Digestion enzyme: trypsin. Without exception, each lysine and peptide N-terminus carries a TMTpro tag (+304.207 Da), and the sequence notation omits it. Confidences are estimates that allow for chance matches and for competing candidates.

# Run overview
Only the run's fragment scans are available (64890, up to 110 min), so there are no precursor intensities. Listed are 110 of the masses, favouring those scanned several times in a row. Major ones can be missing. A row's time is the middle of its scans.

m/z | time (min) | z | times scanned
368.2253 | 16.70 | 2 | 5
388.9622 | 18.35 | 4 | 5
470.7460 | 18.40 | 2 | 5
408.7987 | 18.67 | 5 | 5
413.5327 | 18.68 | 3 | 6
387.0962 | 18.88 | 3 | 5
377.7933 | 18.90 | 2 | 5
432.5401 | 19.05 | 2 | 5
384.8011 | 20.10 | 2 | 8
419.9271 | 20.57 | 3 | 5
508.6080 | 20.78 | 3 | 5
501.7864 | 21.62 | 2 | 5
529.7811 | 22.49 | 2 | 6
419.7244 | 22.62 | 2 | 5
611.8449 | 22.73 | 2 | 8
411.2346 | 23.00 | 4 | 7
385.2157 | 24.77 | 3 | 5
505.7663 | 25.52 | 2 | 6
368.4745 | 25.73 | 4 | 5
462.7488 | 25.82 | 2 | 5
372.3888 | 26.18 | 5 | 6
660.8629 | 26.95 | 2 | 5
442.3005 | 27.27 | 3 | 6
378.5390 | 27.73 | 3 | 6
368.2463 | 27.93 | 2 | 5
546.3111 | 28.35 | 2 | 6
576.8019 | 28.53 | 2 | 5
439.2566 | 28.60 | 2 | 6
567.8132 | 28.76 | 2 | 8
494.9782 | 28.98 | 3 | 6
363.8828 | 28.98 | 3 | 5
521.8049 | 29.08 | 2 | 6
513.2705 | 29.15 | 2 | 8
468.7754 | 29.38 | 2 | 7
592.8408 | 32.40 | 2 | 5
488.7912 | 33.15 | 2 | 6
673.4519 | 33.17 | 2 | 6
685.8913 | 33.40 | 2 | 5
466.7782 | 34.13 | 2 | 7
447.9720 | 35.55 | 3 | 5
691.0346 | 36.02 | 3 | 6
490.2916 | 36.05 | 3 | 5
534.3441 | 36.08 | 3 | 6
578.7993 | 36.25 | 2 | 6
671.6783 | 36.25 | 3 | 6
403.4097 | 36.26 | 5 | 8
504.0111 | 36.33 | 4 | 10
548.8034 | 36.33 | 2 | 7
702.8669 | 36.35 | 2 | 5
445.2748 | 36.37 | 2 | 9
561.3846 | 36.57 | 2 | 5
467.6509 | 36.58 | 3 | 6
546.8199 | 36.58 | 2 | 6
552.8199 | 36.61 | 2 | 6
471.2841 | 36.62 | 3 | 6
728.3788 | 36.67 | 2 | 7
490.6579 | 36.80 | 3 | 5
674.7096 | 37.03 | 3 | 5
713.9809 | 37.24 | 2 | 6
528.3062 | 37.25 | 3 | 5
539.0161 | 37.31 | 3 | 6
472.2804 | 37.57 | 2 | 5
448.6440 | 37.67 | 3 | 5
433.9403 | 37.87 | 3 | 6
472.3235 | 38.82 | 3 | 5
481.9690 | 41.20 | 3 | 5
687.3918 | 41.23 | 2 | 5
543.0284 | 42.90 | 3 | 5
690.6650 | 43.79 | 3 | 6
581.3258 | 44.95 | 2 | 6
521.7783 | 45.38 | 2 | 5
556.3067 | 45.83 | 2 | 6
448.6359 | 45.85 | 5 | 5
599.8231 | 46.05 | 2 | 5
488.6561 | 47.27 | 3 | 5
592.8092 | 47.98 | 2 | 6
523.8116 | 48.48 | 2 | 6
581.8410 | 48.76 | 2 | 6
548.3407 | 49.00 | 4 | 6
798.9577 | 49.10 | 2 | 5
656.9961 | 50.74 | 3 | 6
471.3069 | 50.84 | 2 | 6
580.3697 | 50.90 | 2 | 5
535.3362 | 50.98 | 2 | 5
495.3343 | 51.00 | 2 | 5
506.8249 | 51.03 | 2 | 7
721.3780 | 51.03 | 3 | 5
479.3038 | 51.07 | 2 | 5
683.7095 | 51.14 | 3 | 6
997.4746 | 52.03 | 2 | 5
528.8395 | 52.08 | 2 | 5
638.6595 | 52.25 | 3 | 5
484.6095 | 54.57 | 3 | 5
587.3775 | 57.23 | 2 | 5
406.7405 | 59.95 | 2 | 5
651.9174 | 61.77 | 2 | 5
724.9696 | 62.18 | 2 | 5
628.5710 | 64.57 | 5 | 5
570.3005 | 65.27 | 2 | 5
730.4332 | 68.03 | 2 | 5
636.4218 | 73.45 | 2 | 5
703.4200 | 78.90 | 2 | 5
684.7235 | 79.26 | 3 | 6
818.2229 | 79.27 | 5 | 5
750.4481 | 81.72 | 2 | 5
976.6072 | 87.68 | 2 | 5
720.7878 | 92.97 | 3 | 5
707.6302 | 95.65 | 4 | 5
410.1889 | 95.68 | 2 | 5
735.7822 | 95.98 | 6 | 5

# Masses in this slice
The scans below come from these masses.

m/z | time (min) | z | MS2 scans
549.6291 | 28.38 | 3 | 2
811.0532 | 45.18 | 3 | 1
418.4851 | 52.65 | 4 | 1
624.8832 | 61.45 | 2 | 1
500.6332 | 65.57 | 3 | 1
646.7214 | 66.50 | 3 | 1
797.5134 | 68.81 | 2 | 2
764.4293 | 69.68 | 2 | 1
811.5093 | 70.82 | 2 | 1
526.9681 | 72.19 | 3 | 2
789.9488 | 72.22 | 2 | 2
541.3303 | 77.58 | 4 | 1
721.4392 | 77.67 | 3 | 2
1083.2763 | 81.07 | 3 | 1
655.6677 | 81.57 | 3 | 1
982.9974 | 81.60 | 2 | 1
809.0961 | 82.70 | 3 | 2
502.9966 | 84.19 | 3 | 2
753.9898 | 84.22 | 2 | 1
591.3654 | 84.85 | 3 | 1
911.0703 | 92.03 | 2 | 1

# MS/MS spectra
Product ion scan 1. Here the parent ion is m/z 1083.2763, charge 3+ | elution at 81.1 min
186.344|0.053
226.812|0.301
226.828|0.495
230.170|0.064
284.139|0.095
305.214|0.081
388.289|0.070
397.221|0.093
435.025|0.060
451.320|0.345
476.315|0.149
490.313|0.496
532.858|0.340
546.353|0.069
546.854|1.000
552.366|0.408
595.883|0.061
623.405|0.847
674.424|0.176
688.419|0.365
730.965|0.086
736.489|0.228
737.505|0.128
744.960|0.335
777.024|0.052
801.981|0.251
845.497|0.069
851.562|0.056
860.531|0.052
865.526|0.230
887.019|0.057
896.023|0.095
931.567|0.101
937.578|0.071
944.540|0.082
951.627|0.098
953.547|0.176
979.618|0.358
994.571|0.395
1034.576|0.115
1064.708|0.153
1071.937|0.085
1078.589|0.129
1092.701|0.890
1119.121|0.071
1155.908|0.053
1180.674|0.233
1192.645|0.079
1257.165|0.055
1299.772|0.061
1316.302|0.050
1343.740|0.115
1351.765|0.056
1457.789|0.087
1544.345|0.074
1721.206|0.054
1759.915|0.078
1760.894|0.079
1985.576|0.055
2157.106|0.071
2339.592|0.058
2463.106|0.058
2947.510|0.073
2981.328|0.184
Assignment: KNQIPWINSTNYSVEEIATK
Confidence in the match: very high
Peak labels:
y(1)	451.320
y(2)	552.366
y(3)	623.405
y(4)	736.489
y(5)	865.526
y(6)	994.571
y(8)	1180.674
y(9)	1343.740
y(10)	1457.789
y(13)	1759.915
b(2)	851.562
b(3)	979.618
b(3)(2+)	490.313
b(4)	1092.701
b(4)(2+)	546.854
b(6)(2+)	688.419
b(7)(2+)	744.960
b(8)(2+)	801.981
b(9)(2+)	845.497
b(10)(2+)	896.023
b(12)(2+)	1034.576
b(10)-H2O(2+)	887.019
b(11)-NH3(2+)	944.540
b(14)-NH3(2+)	1119.121
a(3)	951.627
a(4)	1064.708
internal PW	284.139
internal IPW	397.221
intact tag	305.214

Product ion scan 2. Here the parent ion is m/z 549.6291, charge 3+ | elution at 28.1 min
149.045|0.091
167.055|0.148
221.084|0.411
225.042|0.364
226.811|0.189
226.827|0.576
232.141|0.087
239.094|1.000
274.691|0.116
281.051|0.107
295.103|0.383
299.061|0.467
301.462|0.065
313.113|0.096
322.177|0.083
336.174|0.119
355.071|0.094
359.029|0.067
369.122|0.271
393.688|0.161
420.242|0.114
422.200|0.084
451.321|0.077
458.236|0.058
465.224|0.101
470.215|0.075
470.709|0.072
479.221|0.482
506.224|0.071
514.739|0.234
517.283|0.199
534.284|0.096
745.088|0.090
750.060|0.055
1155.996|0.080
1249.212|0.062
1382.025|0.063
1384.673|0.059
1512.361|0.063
Assignment: DNHN[Deamidated]GNAAPK
Confidence in the match: very high
Peak labels:
y(1)	451.321
y(2)(2+)	274.691
b(1)	420.242
b(2)	534.284
b(3)(2+)	336.174
b(4)(2+)	393.688
b(5)(2+)	422.200
b(6)(2+)	479.221
b(7)(2+)	514.739
b(6)-H2O(2+)	470.215
b(6)-NH3(2+)	470.709
b(7)-NH3(2+)	506.224

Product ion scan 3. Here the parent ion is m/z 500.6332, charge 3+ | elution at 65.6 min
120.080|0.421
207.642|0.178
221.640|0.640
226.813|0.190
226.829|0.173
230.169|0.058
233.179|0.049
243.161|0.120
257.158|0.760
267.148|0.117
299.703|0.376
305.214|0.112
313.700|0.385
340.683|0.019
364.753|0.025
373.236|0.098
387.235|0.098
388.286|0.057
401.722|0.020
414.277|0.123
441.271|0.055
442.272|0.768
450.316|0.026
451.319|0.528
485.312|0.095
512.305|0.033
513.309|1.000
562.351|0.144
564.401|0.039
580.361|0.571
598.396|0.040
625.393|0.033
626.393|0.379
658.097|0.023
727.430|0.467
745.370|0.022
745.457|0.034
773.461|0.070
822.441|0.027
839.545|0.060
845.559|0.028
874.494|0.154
Assignment: HALFFEK
Confidence in the match: very high
Peak labels:
y(1)	451.319
y(2)	580.361
y(3)	727.430
y(4)	874.494
b(1)	442.272
b(1)(2+)	221.640
b(2)	513.309
b(2)(2+)	257.158
b(3)	626.393
b(3)(2+)	313.700
b(4)	773.461
b(4)(2+)	387.235
y(2)-H2O	562.351
a(1)	414.277
a(2)	485.312
a(3)	598.396
imm F	120.080
intact tag	305.214

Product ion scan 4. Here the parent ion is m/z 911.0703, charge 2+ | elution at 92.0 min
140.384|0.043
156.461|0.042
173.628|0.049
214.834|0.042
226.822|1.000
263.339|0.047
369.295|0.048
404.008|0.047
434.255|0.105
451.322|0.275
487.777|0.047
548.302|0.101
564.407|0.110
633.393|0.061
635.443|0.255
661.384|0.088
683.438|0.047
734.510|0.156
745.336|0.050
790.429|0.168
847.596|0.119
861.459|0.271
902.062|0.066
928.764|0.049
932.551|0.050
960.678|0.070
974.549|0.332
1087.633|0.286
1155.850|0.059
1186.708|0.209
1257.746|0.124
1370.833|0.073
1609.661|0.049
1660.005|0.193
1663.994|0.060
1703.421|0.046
Assignment: ENLEALLVALK
Confidence in the match: very high
Peak labels:
y(1)	451.322
y(2)	564.407
y(3)	635.443
y(4)	734.510
y(5)	847.596
y(6)	960.678
b(1)	434.255
b(2)	548.302
b(3)	661.384
b(4)	790.429
b(5)	861.459
b(6)	974.549
b(7)	1087.633
b(8)	1186.708
b(9)	1257.746
b(10)	1370.833
a(3)	633.393
precursor-H2O(2+)	902.062

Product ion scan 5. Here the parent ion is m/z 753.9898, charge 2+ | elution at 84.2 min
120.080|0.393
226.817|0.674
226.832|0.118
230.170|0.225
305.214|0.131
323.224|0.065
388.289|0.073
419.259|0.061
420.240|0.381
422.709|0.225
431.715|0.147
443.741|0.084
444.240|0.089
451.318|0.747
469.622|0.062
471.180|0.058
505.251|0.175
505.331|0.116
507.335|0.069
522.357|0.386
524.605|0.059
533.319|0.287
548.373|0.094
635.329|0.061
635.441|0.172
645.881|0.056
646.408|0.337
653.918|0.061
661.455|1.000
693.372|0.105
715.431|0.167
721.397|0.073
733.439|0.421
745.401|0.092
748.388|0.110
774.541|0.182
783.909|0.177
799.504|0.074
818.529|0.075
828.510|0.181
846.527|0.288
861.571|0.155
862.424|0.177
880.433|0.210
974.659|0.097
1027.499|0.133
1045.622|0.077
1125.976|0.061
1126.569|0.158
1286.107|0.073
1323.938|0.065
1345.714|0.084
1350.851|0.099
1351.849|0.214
Assignment: DLISLPLK
Confidence in the match: very high
Peak labels:
y(1)	451.318
y(3)	661.455
y(4)	774.541
y(5)	861.571
y(6)	974.659
b(1)	420.240
b(2)	533.319
b(3)	646.408
b(4)	733.439
b(5)	846.527
b(4)-H2O	715.431
b(5)-H2O	828.510
a(2)	505.331
a(5)	818.529
intact tag	305.214

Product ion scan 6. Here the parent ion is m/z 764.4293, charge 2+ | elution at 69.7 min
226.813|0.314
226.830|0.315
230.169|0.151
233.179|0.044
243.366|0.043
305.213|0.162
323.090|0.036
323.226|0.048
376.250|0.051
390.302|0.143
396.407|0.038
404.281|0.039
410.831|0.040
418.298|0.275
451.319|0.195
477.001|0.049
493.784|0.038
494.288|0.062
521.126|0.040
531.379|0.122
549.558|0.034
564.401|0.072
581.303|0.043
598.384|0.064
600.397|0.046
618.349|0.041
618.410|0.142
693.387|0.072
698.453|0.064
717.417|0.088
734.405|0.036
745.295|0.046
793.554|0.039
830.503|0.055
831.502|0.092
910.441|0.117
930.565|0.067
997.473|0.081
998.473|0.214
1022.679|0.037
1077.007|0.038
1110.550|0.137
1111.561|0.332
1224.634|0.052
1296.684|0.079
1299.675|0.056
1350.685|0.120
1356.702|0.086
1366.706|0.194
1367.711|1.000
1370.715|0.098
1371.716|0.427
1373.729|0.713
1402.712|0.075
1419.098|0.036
Assignment: IISPMTGYVSR
Confidence in the match: high
Peak labels:
y(5)	581.303
y(8)	910.441
y(9)	997.473
y(10)	1110.550
b(1)	418.298
b(2)	531.379
b(3)	618.410
b(3)-H2O	600.397
a(1)	390.302
intact tag	305.213

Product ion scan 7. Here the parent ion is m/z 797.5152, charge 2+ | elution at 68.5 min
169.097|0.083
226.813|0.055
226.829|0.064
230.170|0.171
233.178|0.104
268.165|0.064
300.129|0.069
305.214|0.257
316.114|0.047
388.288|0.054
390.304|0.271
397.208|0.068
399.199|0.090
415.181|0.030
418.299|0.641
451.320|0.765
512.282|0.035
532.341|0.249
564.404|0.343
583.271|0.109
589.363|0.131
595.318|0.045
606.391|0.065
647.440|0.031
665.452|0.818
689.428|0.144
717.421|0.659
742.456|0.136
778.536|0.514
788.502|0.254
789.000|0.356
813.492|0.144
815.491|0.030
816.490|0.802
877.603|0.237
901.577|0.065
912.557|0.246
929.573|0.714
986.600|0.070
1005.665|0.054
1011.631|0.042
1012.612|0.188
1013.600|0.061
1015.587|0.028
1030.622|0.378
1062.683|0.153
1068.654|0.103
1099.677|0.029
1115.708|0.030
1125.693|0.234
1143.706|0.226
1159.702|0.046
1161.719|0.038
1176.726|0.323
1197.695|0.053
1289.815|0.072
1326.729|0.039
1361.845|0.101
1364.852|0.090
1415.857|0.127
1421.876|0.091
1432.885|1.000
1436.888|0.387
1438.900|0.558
Assignment: INGQVITIK
Confidence in the match: very high
Peak labels:
y(1)	451.320
y(2)	564.404
y(3)	665.452
y(4)	778.536
y(5)	877.603
y(6)	1005.665
y(7)	1062.683
y(8)	1176.726
b(1)	418.299
b(2)	532.341
b(3)	589.363
b(4)	717.421
b(5)	816.490
b(6)	929.573
b(7)	1030.622
b(8)	1143.706
y(3)-H2O	647.440
y(8)-NH3	1159.702
b(7)-H2O	1012.612
b(7)-NH3	1013.600
b(8)-H2O	1125.693
a(1)	390.304
a(4)	689.428
a(6)	901.577
a(8)	1115.708
precursor-H2O(2+)	788.502
precursor-NH3(2+)	789.000
internal NGQ	300.129
internal NGQV	399.199
intact tag	305.214

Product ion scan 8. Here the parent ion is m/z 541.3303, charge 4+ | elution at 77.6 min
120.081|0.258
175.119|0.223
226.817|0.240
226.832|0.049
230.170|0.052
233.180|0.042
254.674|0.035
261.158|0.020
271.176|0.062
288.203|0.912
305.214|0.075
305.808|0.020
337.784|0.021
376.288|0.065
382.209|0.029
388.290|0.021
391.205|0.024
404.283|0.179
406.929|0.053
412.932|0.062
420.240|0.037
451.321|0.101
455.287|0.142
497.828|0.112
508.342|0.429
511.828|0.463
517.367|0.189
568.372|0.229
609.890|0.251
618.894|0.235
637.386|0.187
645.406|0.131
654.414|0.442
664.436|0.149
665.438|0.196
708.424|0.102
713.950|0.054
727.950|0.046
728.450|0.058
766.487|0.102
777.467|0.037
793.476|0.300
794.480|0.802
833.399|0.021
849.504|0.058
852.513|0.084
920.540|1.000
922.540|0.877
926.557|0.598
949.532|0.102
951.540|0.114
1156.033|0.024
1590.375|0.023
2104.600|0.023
Assignment: DKGLLTAFAEGK
Confidence in the match: very high
Peak labels:
y(1)	451.321
y(2)	508.342
y(2)(2+)	254.674
y(3)	637.386
y(4)	708.424
b(1)	420.240
b(3)(2+)	455.287
b(4)(2+)	511.828
b(5)(2+)	568.372
b(6)(2+)	618.894
b(7)(2+)	654.414
b(8)(2+)	727.950
b(6)-H2O(2+)	609.890
b(7)-H2O(2+)	645.406
imm F	120.081
intact tag	305.214
b(8)(2+) M+1	728.450

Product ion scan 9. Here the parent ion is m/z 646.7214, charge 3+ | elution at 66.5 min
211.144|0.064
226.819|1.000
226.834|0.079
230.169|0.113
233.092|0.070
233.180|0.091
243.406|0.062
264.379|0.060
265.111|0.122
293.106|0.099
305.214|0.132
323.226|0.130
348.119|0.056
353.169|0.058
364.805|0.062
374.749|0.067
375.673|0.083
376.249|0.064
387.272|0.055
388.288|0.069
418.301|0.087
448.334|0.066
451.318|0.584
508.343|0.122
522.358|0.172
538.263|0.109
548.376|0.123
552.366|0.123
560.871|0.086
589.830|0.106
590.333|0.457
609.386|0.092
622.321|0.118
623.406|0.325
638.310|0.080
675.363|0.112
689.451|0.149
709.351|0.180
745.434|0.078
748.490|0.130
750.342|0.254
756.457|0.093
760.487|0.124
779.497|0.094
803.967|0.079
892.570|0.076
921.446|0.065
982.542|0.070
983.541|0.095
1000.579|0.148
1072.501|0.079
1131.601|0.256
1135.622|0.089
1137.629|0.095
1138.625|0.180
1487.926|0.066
Assignment: LASLAQSSGAPVTK
Confidence in the match: high
Peak labels:
y(1)	451.318
y(2)	552.366
y(4)	748.490
y(4)(2+)	374.749
y(9)(2+)	589.830
b(1)	418.301
b(4)	689.451
b(5)	760.487
a(3)	548.376
intact tag	305.214

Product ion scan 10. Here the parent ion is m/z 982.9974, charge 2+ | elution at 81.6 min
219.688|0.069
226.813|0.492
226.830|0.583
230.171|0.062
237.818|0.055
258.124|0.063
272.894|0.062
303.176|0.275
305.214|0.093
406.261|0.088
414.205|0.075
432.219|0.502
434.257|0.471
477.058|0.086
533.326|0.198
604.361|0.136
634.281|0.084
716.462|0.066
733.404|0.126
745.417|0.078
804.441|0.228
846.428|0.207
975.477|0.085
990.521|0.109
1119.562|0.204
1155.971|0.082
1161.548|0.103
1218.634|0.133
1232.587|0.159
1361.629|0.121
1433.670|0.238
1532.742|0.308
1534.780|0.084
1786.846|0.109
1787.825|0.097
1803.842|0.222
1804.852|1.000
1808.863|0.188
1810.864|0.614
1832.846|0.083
Assignment: EVAEAWEVLSDEQR
Confidence in the match: very high
Peak labels:
y(2)	303.176
y(3)	432.219
y(5)	634.281
y(7)	846.428
y(8)	975.477
y(9)	1161.548
y(10)	1232.587
y(11)	1361.629
b(1)	434.257
b(2)	533.326
b(3)	604.361
b(4)	733.404
b(5)	804.441
b(6)	990.521
b(7)	1119.562
b(8)	1218.634
y(3)-H2O	414.205
a(1)	406.261
internal AW	258.124
intact tag	305.214

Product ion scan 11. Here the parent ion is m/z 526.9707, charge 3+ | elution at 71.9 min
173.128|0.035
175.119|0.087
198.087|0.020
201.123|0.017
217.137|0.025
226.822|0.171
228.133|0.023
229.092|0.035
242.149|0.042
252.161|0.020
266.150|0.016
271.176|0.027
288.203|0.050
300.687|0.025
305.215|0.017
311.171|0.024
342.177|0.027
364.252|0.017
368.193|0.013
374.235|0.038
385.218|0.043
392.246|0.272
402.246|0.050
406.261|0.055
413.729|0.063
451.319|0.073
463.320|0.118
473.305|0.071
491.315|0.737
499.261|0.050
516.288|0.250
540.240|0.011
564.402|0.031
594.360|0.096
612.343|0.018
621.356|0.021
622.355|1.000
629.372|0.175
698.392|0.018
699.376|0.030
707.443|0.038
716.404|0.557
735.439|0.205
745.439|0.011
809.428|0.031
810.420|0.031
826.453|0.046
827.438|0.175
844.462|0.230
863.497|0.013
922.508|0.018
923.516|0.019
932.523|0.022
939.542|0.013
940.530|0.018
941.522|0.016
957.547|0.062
Assignment: SVMLQSLNNIR
Confidence in the match: very high
Peak labels:
y(1)	175.119
y(2)	288.203
y(3)	402.246
y(4)	516.288
y(5)	629.372
y(6)	716.404
y(7)	844.462
y(8)	957.547
b(1)	392.246
b(2)	491.315
b(3)	622.355
b(4)	735.439
b(5)	863.497
y(2)-NH3	271.176
y(3)-NH3	385.218
y(4)-NH3	499.261
y(5)-NH3	612.343
y(6)-H2O	698.392
y(6)-NH3	699.376
y(7)-H2O	826.453
y(7)-NH3	827.438
y(7)-H2O(2+)	413.729
y(8)-H2O	939.542
b(2)-H2O	473.305
b(6)-H2O	932.523
a(1)	364.252
a(2)	463.320
a(3)	594.360
a(4)	707.443
internal SL-CO	173.128
internal SL	201.123
internal LN	228.133
internal NN	229.092
internal LQ	242.149
internal LNN	342.177
intact tag	305.215

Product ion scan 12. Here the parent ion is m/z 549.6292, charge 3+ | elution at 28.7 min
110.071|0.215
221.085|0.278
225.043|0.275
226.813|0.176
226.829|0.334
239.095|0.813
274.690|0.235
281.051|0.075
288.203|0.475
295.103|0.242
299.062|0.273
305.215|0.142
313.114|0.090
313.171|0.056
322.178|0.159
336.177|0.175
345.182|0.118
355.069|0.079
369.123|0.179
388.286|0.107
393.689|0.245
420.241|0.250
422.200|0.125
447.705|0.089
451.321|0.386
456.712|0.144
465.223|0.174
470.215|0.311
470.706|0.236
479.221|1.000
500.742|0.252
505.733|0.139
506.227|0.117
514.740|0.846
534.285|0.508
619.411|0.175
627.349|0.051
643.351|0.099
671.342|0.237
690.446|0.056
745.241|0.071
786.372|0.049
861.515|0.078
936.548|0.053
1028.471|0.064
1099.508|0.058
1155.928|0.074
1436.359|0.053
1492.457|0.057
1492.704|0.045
The same precursor as scan 2. The peaks in common include that scan's b(2), b(3)(2+), b(4)(2+), b(5)(2+), b(6)(2+), b(7)(2+), y(1) and y(2)(2+).
Assignment: DNHN[Deamidated]GNAAPK
Confidence in the match: very high
Peak labels:
y(1)	451.321
y(2)(2+)	274.690
y(3)	619.411
y(4)	690.446
y(6)	861.515
b(1)	420.241
b(2)	534.285
b(3)	671.342
b(3)(2+)	336.177
b(4)	786.372
b(4)(2+)	393.689
b(5)(2+)	422.200
b(6)(2+)	479.221
b(7)	1028.471
b(7)(2+)	514.740
b(8)	1099.508
b(6)-H2O(2+)	470.215
b(6)-NH3(2+)	470.706
b(7)-H2O(2+)	505.733
b(7)-NH3(2+)	506.227
a(3)	643.351
imm H	110.071
intact tag	305.215

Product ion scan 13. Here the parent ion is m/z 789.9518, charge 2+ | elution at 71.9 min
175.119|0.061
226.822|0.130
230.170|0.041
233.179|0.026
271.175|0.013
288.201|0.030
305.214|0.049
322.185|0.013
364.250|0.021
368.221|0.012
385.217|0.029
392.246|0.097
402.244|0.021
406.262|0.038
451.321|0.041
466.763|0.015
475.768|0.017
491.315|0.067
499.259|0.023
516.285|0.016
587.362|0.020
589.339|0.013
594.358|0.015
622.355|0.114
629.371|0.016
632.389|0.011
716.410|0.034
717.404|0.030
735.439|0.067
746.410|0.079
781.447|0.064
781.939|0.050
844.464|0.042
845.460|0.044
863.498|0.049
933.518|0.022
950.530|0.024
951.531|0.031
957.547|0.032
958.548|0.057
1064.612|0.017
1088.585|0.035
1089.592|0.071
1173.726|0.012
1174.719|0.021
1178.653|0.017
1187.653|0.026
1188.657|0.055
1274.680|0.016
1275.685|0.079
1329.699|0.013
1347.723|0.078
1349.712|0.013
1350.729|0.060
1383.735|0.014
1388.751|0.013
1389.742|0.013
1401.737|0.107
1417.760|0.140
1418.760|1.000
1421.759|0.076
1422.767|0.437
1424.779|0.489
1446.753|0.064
Same neutral mass as scan 11, in a different charge state and at about the same time. Shared peaks include that scan's y(1), y(2), y(3), y(4), y(5), y(6), y(7) and y(8).
Assignment: SVMLQSLNNIR
Confidence in the match: very high
Peak labels:
y(1)	175.119
y(2)	288.201
y(3)	402.244
y(4)	516.285
y(5)	629.371
y(6)	716.410
y(7)	844.464
y(8)	957.547
y(9)	1088.585
y(10)	1187.653
b(1)	392.246
b(2)	491.315
b(3)	622.355
b(4)	735.439
b(5)	863.498
b(6)	950.530
y(2)-NH3	271.175
y(3)-NH3	385.217
y(4)-NH3	499.259
b(9)-NH3	1274.680
a(1)	364.250
a(3)	594.358
intact tag	305.214
y(7) M+1	845.460

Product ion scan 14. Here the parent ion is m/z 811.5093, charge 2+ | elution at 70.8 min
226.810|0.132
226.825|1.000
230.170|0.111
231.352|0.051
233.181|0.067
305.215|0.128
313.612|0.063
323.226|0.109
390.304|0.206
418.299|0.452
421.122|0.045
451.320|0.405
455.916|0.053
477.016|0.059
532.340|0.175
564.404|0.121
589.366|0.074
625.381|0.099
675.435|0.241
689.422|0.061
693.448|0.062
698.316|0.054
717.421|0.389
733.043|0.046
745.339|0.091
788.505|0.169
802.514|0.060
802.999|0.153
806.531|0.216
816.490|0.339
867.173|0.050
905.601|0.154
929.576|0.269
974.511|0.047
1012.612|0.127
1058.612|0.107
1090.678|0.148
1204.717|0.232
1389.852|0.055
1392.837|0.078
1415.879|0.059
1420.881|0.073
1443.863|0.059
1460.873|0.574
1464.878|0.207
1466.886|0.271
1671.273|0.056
Relative to scan 7, this peptide measures about 27.99 Da heavier. Recurring here: scan 7's b(1), b(2), b(3), b(4), b(5), b(6), y(1) and y(2). Moved by the same mass: scan 7's b(7) to 1058.612, y(3) to 693.448, y(4) to 806.531, y(5) to 905.601, y(7) to 1090.678.
Assignment: INGQVIT[Formyl]IK
Confidence in the match: high
Peak labels:
y(1)	451.320
y(2)	564.404
y(3)	693.448
y(4)	806.531
y(5)	905.601
y(7)	1090.678
y(8)	1204.717
b(1)	418.299
b(2)	532.340
b(3)	589.366
b(4)	717.421
b(5)	816.490
b(6)	929.576
b(7)	1058.612
y(3)-H2O	675.435
a(1)	390.304
a(4)	689.422
precursor-H2O(2+)	802.514
precursor-NH3(2+)	802.999
intact tag	305.215

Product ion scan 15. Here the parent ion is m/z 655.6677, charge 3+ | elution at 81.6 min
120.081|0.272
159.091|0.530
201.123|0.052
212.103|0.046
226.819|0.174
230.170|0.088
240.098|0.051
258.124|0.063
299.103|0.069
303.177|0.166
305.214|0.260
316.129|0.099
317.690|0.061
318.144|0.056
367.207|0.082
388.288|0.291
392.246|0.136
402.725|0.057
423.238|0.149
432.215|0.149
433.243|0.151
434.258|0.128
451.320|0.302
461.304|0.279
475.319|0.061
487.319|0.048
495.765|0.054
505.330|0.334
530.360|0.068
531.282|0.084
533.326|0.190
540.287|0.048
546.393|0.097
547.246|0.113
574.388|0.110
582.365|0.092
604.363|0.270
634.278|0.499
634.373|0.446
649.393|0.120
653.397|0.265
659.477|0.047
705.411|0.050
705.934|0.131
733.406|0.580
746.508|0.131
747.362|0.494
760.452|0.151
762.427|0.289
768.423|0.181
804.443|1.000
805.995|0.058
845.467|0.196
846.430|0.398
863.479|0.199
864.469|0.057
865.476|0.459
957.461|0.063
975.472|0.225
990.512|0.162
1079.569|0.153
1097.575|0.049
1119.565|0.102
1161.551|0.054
The same neutral mass as scan 10, at another charge and at about the same time. Recurring here: scan 10's b(6), b(7), y(2), y(3), y(5), y(7), y(8) and y(9).
Assignment: EVAEAWEVLSDEQR
Confidence in the match: very high
Peak labels:
y(2)	303.177
y(3)	432.215
y(4)	547.246
y(5)	634.278
y(6)	747.362
y(7)	846.430
y(8)	975.472
y(9)	1161.551
b(1)	434.258
b(2)	533.326
b(3)	604.363
b(4)	733.406
b(5)	804.443
b(6)	990.512
b(7)	1119.565
y(8)-H2O	957.461
a(2)	505.330
a(4)	705.411
internal LS	201.123
internal AW	258.124
internal WE	316.129
imm W	159.091
intact tag	305.214

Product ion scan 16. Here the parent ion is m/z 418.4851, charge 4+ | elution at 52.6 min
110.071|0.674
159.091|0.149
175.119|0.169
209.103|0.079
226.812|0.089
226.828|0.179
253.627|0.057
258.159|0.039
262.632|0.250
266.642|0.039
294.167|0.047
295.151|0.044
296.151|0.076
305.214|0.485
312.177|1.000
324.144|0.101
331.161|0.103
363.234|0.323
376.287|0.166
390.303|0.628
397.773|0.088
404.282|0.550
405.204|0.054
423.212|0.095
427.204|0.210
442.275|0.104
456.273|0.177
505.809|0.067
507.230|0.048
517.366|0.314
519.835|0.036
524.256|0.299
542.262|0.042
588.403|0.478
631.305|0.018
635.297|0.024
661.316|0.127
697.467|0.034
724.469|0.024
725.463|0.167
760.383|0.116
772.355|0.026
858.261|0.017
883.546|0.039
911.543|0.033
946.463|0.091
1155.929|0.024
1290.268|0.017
Assignment: VLAHWVHPDHR
Confidence in the match: very high
Peak labels:
y(1)	175.119
y(2)	312.177
y(3)	427.204
y(4)	524.256
y(4)(2+)	262.632
y(5)	661.316
y(5)(2+)	331.161
y(6)	760.383
y(7)	946.463
y(8)(2+)	542.262
b(1)	404.282
b(2)	517.366
b(3)	588.403
b(4)	725.463
b(4)(2+)	363.234
b(5)	911.543
b(5)(2+)	456.273
b(6)(2+)	505.809
y(2)-H2O	294.167
y(2)-NH3	295.151
y(4)-NH3	507.230
y(4)-H2O(2+)	253.627
a(1)	376.287
a(4)	697.467
a(5)	883.546
internal AH	209.103
internal HW-CO	296.151
internal HW	324.144
internal HWV	423.212
imm H	110.071
imm W	159.091
intact tag	305.214

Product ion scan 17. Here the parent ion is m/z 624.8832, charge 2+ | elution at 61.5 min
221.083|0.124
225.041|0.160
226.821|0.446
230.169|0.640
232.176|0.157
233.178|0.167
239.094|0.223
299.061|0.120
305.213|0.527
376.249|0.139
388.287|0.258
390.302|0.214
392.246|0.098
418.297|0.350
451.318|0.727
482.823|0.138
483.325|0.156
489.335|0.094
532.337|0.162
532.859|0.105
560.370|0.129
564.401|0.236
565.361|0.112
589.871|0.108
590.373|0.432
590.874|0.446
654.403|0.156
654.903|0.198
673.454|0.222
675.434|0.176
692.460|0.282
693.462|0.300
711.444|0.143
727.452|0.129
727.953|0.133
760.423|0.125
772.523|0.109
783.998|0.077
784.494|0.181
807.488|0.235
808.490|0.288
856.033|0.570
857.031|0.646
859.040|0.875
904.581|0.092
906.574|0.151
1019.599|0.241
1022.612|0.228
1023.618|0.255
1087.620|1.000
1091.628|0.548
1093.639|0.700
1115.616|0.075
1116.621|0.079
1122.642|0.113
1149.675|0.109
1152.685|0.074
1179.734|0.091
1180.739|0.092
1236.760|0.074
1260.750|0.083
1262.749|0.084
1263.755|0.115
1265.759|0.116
Assignment: AIALVTGGSR
Confidence in the match: moderate
Peak labels:
y(8)	760.423
b(1)	376.249
b(2)	489.335
b(3)	560.370
b(4)	673.454
b(5)	772.523
intact tag	305.213

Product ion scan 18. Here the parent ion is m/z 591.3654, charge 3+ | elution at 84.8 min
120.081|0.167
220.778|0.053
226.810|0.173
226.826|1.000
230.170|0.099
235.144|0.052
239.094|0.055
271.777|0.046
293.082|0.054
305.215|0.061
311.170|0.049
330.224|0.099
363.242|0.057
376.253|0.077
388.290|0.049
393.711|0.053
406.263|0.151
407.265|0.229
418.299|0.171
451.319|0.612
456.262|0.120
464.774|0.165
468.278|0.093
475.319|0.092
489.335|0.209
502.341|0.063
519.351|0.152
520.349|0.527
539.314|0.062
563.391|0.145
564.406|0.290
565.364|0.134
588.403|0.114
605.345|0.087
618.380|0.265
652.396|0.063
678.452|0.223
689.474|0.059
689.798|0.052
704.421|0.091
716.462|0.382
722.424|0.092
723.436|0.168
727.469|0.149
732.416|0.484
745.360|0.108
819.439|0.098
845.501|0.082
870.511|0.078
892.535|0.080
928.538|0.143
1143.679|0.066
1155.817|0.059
Assignment: LAENLTVYLK
Confidence in the match: very high
Peak labels:
y(1)	451.319
y(2)	564.406
y(3)	727.469
b(1)	418.299
b(2)	489.335
b(3)	618.380
b(4)	732.416
b(5)	845.501
b(6)-H2O	928.538
a(4)	704.421
intact tag	305.215

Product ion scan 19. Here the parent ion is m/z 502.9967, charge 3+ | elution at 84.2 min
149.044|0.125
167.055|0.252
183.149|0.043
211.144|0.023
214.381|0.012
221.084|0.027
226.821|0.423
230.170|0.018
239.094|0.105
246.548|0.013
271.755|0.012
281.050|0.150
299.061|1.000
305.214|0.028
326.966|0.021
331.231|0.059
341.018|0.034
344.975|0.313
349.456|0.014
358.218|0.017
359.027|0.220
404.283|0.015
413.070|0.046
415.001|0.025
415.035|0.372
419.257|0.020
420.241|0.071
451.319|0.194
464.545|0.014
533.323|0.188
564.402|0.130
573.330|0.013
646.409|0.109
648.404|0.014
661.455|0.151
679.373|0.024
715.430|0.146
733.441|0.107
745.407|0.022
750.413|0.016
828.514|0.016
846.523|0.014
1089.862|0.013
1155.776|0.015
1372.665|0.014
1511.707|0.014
The same neutral mass as scan 5, at another charge and at about the same time. Shared peaks include scan 5's b(1), b(2), b(3), b(4), b(5), y(1) and y(3).
Assignment: DLISLPLK
Confidence in the match: very high
Peak labels:
y(1)	451.319
y(2)	564.402
y(3)	661.455
y(3)(2+)	331.231
b(1)	420.241
b(2)	533.323
b(3)	646.409
b(4)	733.441
b(5)	846.523
b(4)-H2O	715.430
b(5)-H2O	828.514
intact tag	305.214

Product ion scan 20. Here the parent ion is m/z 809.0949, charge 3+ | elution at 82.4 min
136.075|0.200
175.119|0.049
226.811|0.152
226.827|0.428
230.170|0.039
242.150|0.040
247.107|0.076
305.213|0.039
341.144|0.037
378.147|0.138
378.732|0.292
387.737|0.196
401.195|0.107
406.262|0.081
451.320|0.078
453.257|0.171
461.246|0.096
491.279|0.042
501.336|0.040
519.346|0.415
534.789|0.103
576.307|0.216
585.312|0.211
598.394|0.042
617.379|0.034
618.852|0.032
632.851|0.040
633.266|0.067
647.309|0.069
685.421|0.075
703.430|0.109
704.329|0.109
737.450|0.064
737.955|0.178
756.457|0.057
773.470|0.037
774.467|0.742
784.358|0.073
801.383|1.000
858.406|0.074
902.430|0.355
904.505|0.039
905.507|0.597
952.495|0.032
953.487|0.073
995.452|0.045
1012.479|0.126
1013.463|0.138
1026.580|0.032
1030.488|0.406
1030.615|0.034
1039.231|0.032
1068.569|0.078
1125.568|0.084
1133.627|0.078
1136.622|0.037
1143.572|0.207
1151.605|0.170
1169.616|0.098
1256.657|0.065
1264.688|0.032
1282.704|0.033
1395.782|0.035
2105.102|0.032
Assignment: TIPSAMYTLIQTPGGESGAAR
Confidence in the match: very high
Peak labels:
y(1)	175.119
y(5)	461.246
y(7)	647.309
y(8)	704.329
y(9)	801.383
y(9)(2+)	401.195
y(10)	902.430
y(11)	1030.488
y(12)	1143.572
y(13)	1256.657
b(1)	406.262
b(2)	519.346
b(4)	703.430
b(5)	774.467
b(6)	905.507
b(7)	1068.569
b(8)	1169.616
b(9)	1282.704
b(10)	1395.782
y(9)-NH3	784.358
y(11)-H2O	1012.479
y(11)-NH3	1013.463
y(12)-H2O	1125.568
b(2)-H2O	501.336
b(4)-H2O	685.421
b(5)-H2O	756.457
b(8)-H2O	1151.605
b(9)-H2O	1264.688
internal IQ	242.150
internal PGGE	341.144
imm Y	136.075
intact tag	305.213

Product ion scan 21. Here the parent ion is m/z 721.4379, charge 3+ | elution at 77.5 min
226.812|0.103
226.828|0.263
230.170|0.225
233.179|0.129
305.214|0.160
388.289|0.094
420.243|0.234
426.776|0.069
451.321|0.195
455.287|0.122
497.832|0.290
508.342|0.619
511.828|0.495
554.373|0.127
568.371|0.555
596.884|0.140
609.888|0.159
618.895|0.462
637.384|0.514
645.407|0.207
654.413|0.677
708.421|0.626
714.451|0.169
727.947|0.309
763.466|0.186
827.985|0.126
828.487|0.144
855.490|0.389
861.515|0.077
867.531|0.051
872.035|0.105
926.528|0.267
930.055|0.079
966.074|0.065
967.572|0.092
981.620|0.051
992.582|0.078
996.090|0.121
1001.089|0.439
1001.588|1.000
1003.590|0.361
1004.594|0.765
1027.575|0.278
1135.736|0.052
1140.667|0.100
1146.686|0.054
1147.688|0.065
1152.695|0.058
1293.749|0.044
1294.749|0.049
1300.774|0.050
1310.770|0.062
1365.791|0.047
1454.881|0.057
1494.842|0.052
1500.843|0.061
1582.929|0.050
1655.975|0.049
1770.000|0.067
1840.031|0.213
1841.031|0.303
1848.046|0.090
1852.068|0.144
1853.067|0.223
The same neutral mass as scan 8, in a different charge state and at about the same time. Recurring here: that scan's b(5)(2+), b(6)(2+), b(7)(2+), b(8)(2+), y(1), y(2), y(3) and y(4).
Assignment: DKGLLTAFAEGK
Confidence in the match: very high
Peak labels:
y(1)	451.321
y(2)	508.342
y(3)	637.384
y(4)	708.421
y(5)	855.490
y(6)	926.528
y(7)	1027.575
y(8)	1140.667
y(10)	1310.770
y(11)(2+)	872.035
b(1)	420.243
b(2)(2+)	426.776
b(3)(2+)	455.287
b(4)(2+)	511.828
b(5)	1135.736
b(5)(2+)	568.371
b(6)(2+)	618.895
b(7)(2+)	654.413
b(8)	1454.881
b(8)(2+)	727.947
b(9)(2+)	763.466
b(10)(2+)	827.985
y(10)-NH3	1293.749
b(6)-H2O(2+)	609.888
b(7)-H2O(2+)	645.407
intact tag	305.214
b(10)(2+) M+1	828.487
y(10)-NH3 M+1	1294.749

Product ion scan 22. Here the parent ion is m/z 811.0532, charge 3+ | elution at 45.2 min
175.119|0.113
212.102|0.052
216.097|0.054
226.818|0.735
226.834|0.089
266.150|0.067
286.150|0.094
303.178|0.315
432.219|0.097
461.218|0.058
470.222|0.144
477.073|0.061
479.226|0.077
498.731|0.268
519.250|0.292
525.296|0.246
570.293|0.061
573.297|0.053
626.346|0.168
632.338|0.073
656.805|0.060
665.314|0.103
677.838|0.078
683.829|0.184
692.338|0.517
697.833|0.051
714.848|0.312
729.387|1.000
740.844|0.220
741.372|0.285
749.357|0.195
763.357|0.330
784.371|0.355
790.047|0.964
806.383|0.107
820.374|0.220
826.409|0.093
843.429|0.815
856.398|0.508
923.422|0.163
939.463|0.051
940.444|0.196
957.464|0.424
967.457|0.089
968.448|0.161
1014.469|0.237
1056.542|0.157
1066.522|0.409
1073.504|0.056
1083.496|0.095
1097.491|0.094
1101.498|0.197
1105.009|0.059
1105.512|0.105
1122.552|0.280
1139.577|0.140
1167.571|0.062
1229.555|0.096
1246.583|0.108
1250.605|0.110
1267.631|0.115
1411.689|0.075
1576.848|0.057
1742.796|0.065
Assignment: GYTDDTGTQMVNNPLSEQR selected as M+1
Confidence in the match: high
Peak labels:
y(1)	175.119
y(2)	303.178
y(3)	432.219
y(4)	519.250
y(5)	632.338
y(6)	729.387
y(7)	843.429
y(9)	1056.542
b(2)	525.296
b(3)	626.346
b(4)	741.372
b(5)	856.398
b(7)	1014.469
y(2)-NH3	286.150
y(7)-NH3	826.409
y(8)-H2O	939.463
y(8)-NH3	940.444
internal NP	212.102

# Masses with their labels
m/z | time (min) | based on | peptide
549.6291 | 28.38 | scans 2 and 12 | DNHN[Deamidated]GNAAPK
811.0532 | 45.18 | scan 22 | GYTDDTGTQMVNNPLSEQR selected as M+1
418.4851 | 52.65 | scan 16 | VLAHWVHPDHR
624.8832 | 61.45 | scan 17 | AIALVTGGSR (uncertain)
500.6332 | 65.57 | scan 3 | HALFFEK
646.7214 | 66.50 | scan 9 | LASLAQSSGAPVTK
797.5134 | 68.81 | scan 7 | INGQVITIK
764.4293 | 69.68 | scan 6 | IISPMTGYVSR
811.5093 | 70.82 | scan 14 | INGQVIT[Formyl]IK
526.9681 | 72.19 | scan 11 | SVMLQSLNNIR
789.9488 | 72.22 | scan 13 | SVMLQSLNNIR
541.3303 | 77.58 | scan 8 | DKGLLTAFAEGK
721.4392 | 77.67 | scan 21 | DKGLLTAFAEGK
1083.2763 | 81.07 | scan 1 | KNQIPWINSTNYSVEEIATK
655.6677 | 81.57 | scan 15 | EVAEAWEVLSDEQR
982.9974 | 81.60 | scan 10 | EVAEAWEVLSDEQR
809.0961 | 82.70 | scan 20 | TIPSAMYTLIQTPGGESGAAR
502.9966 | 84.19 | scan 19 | DLISLPLK
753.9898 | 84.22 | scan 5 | DLISLPLK
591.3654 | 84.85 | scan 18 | LAENLTVYLK
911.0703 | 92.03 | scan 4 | ENLEALLVALK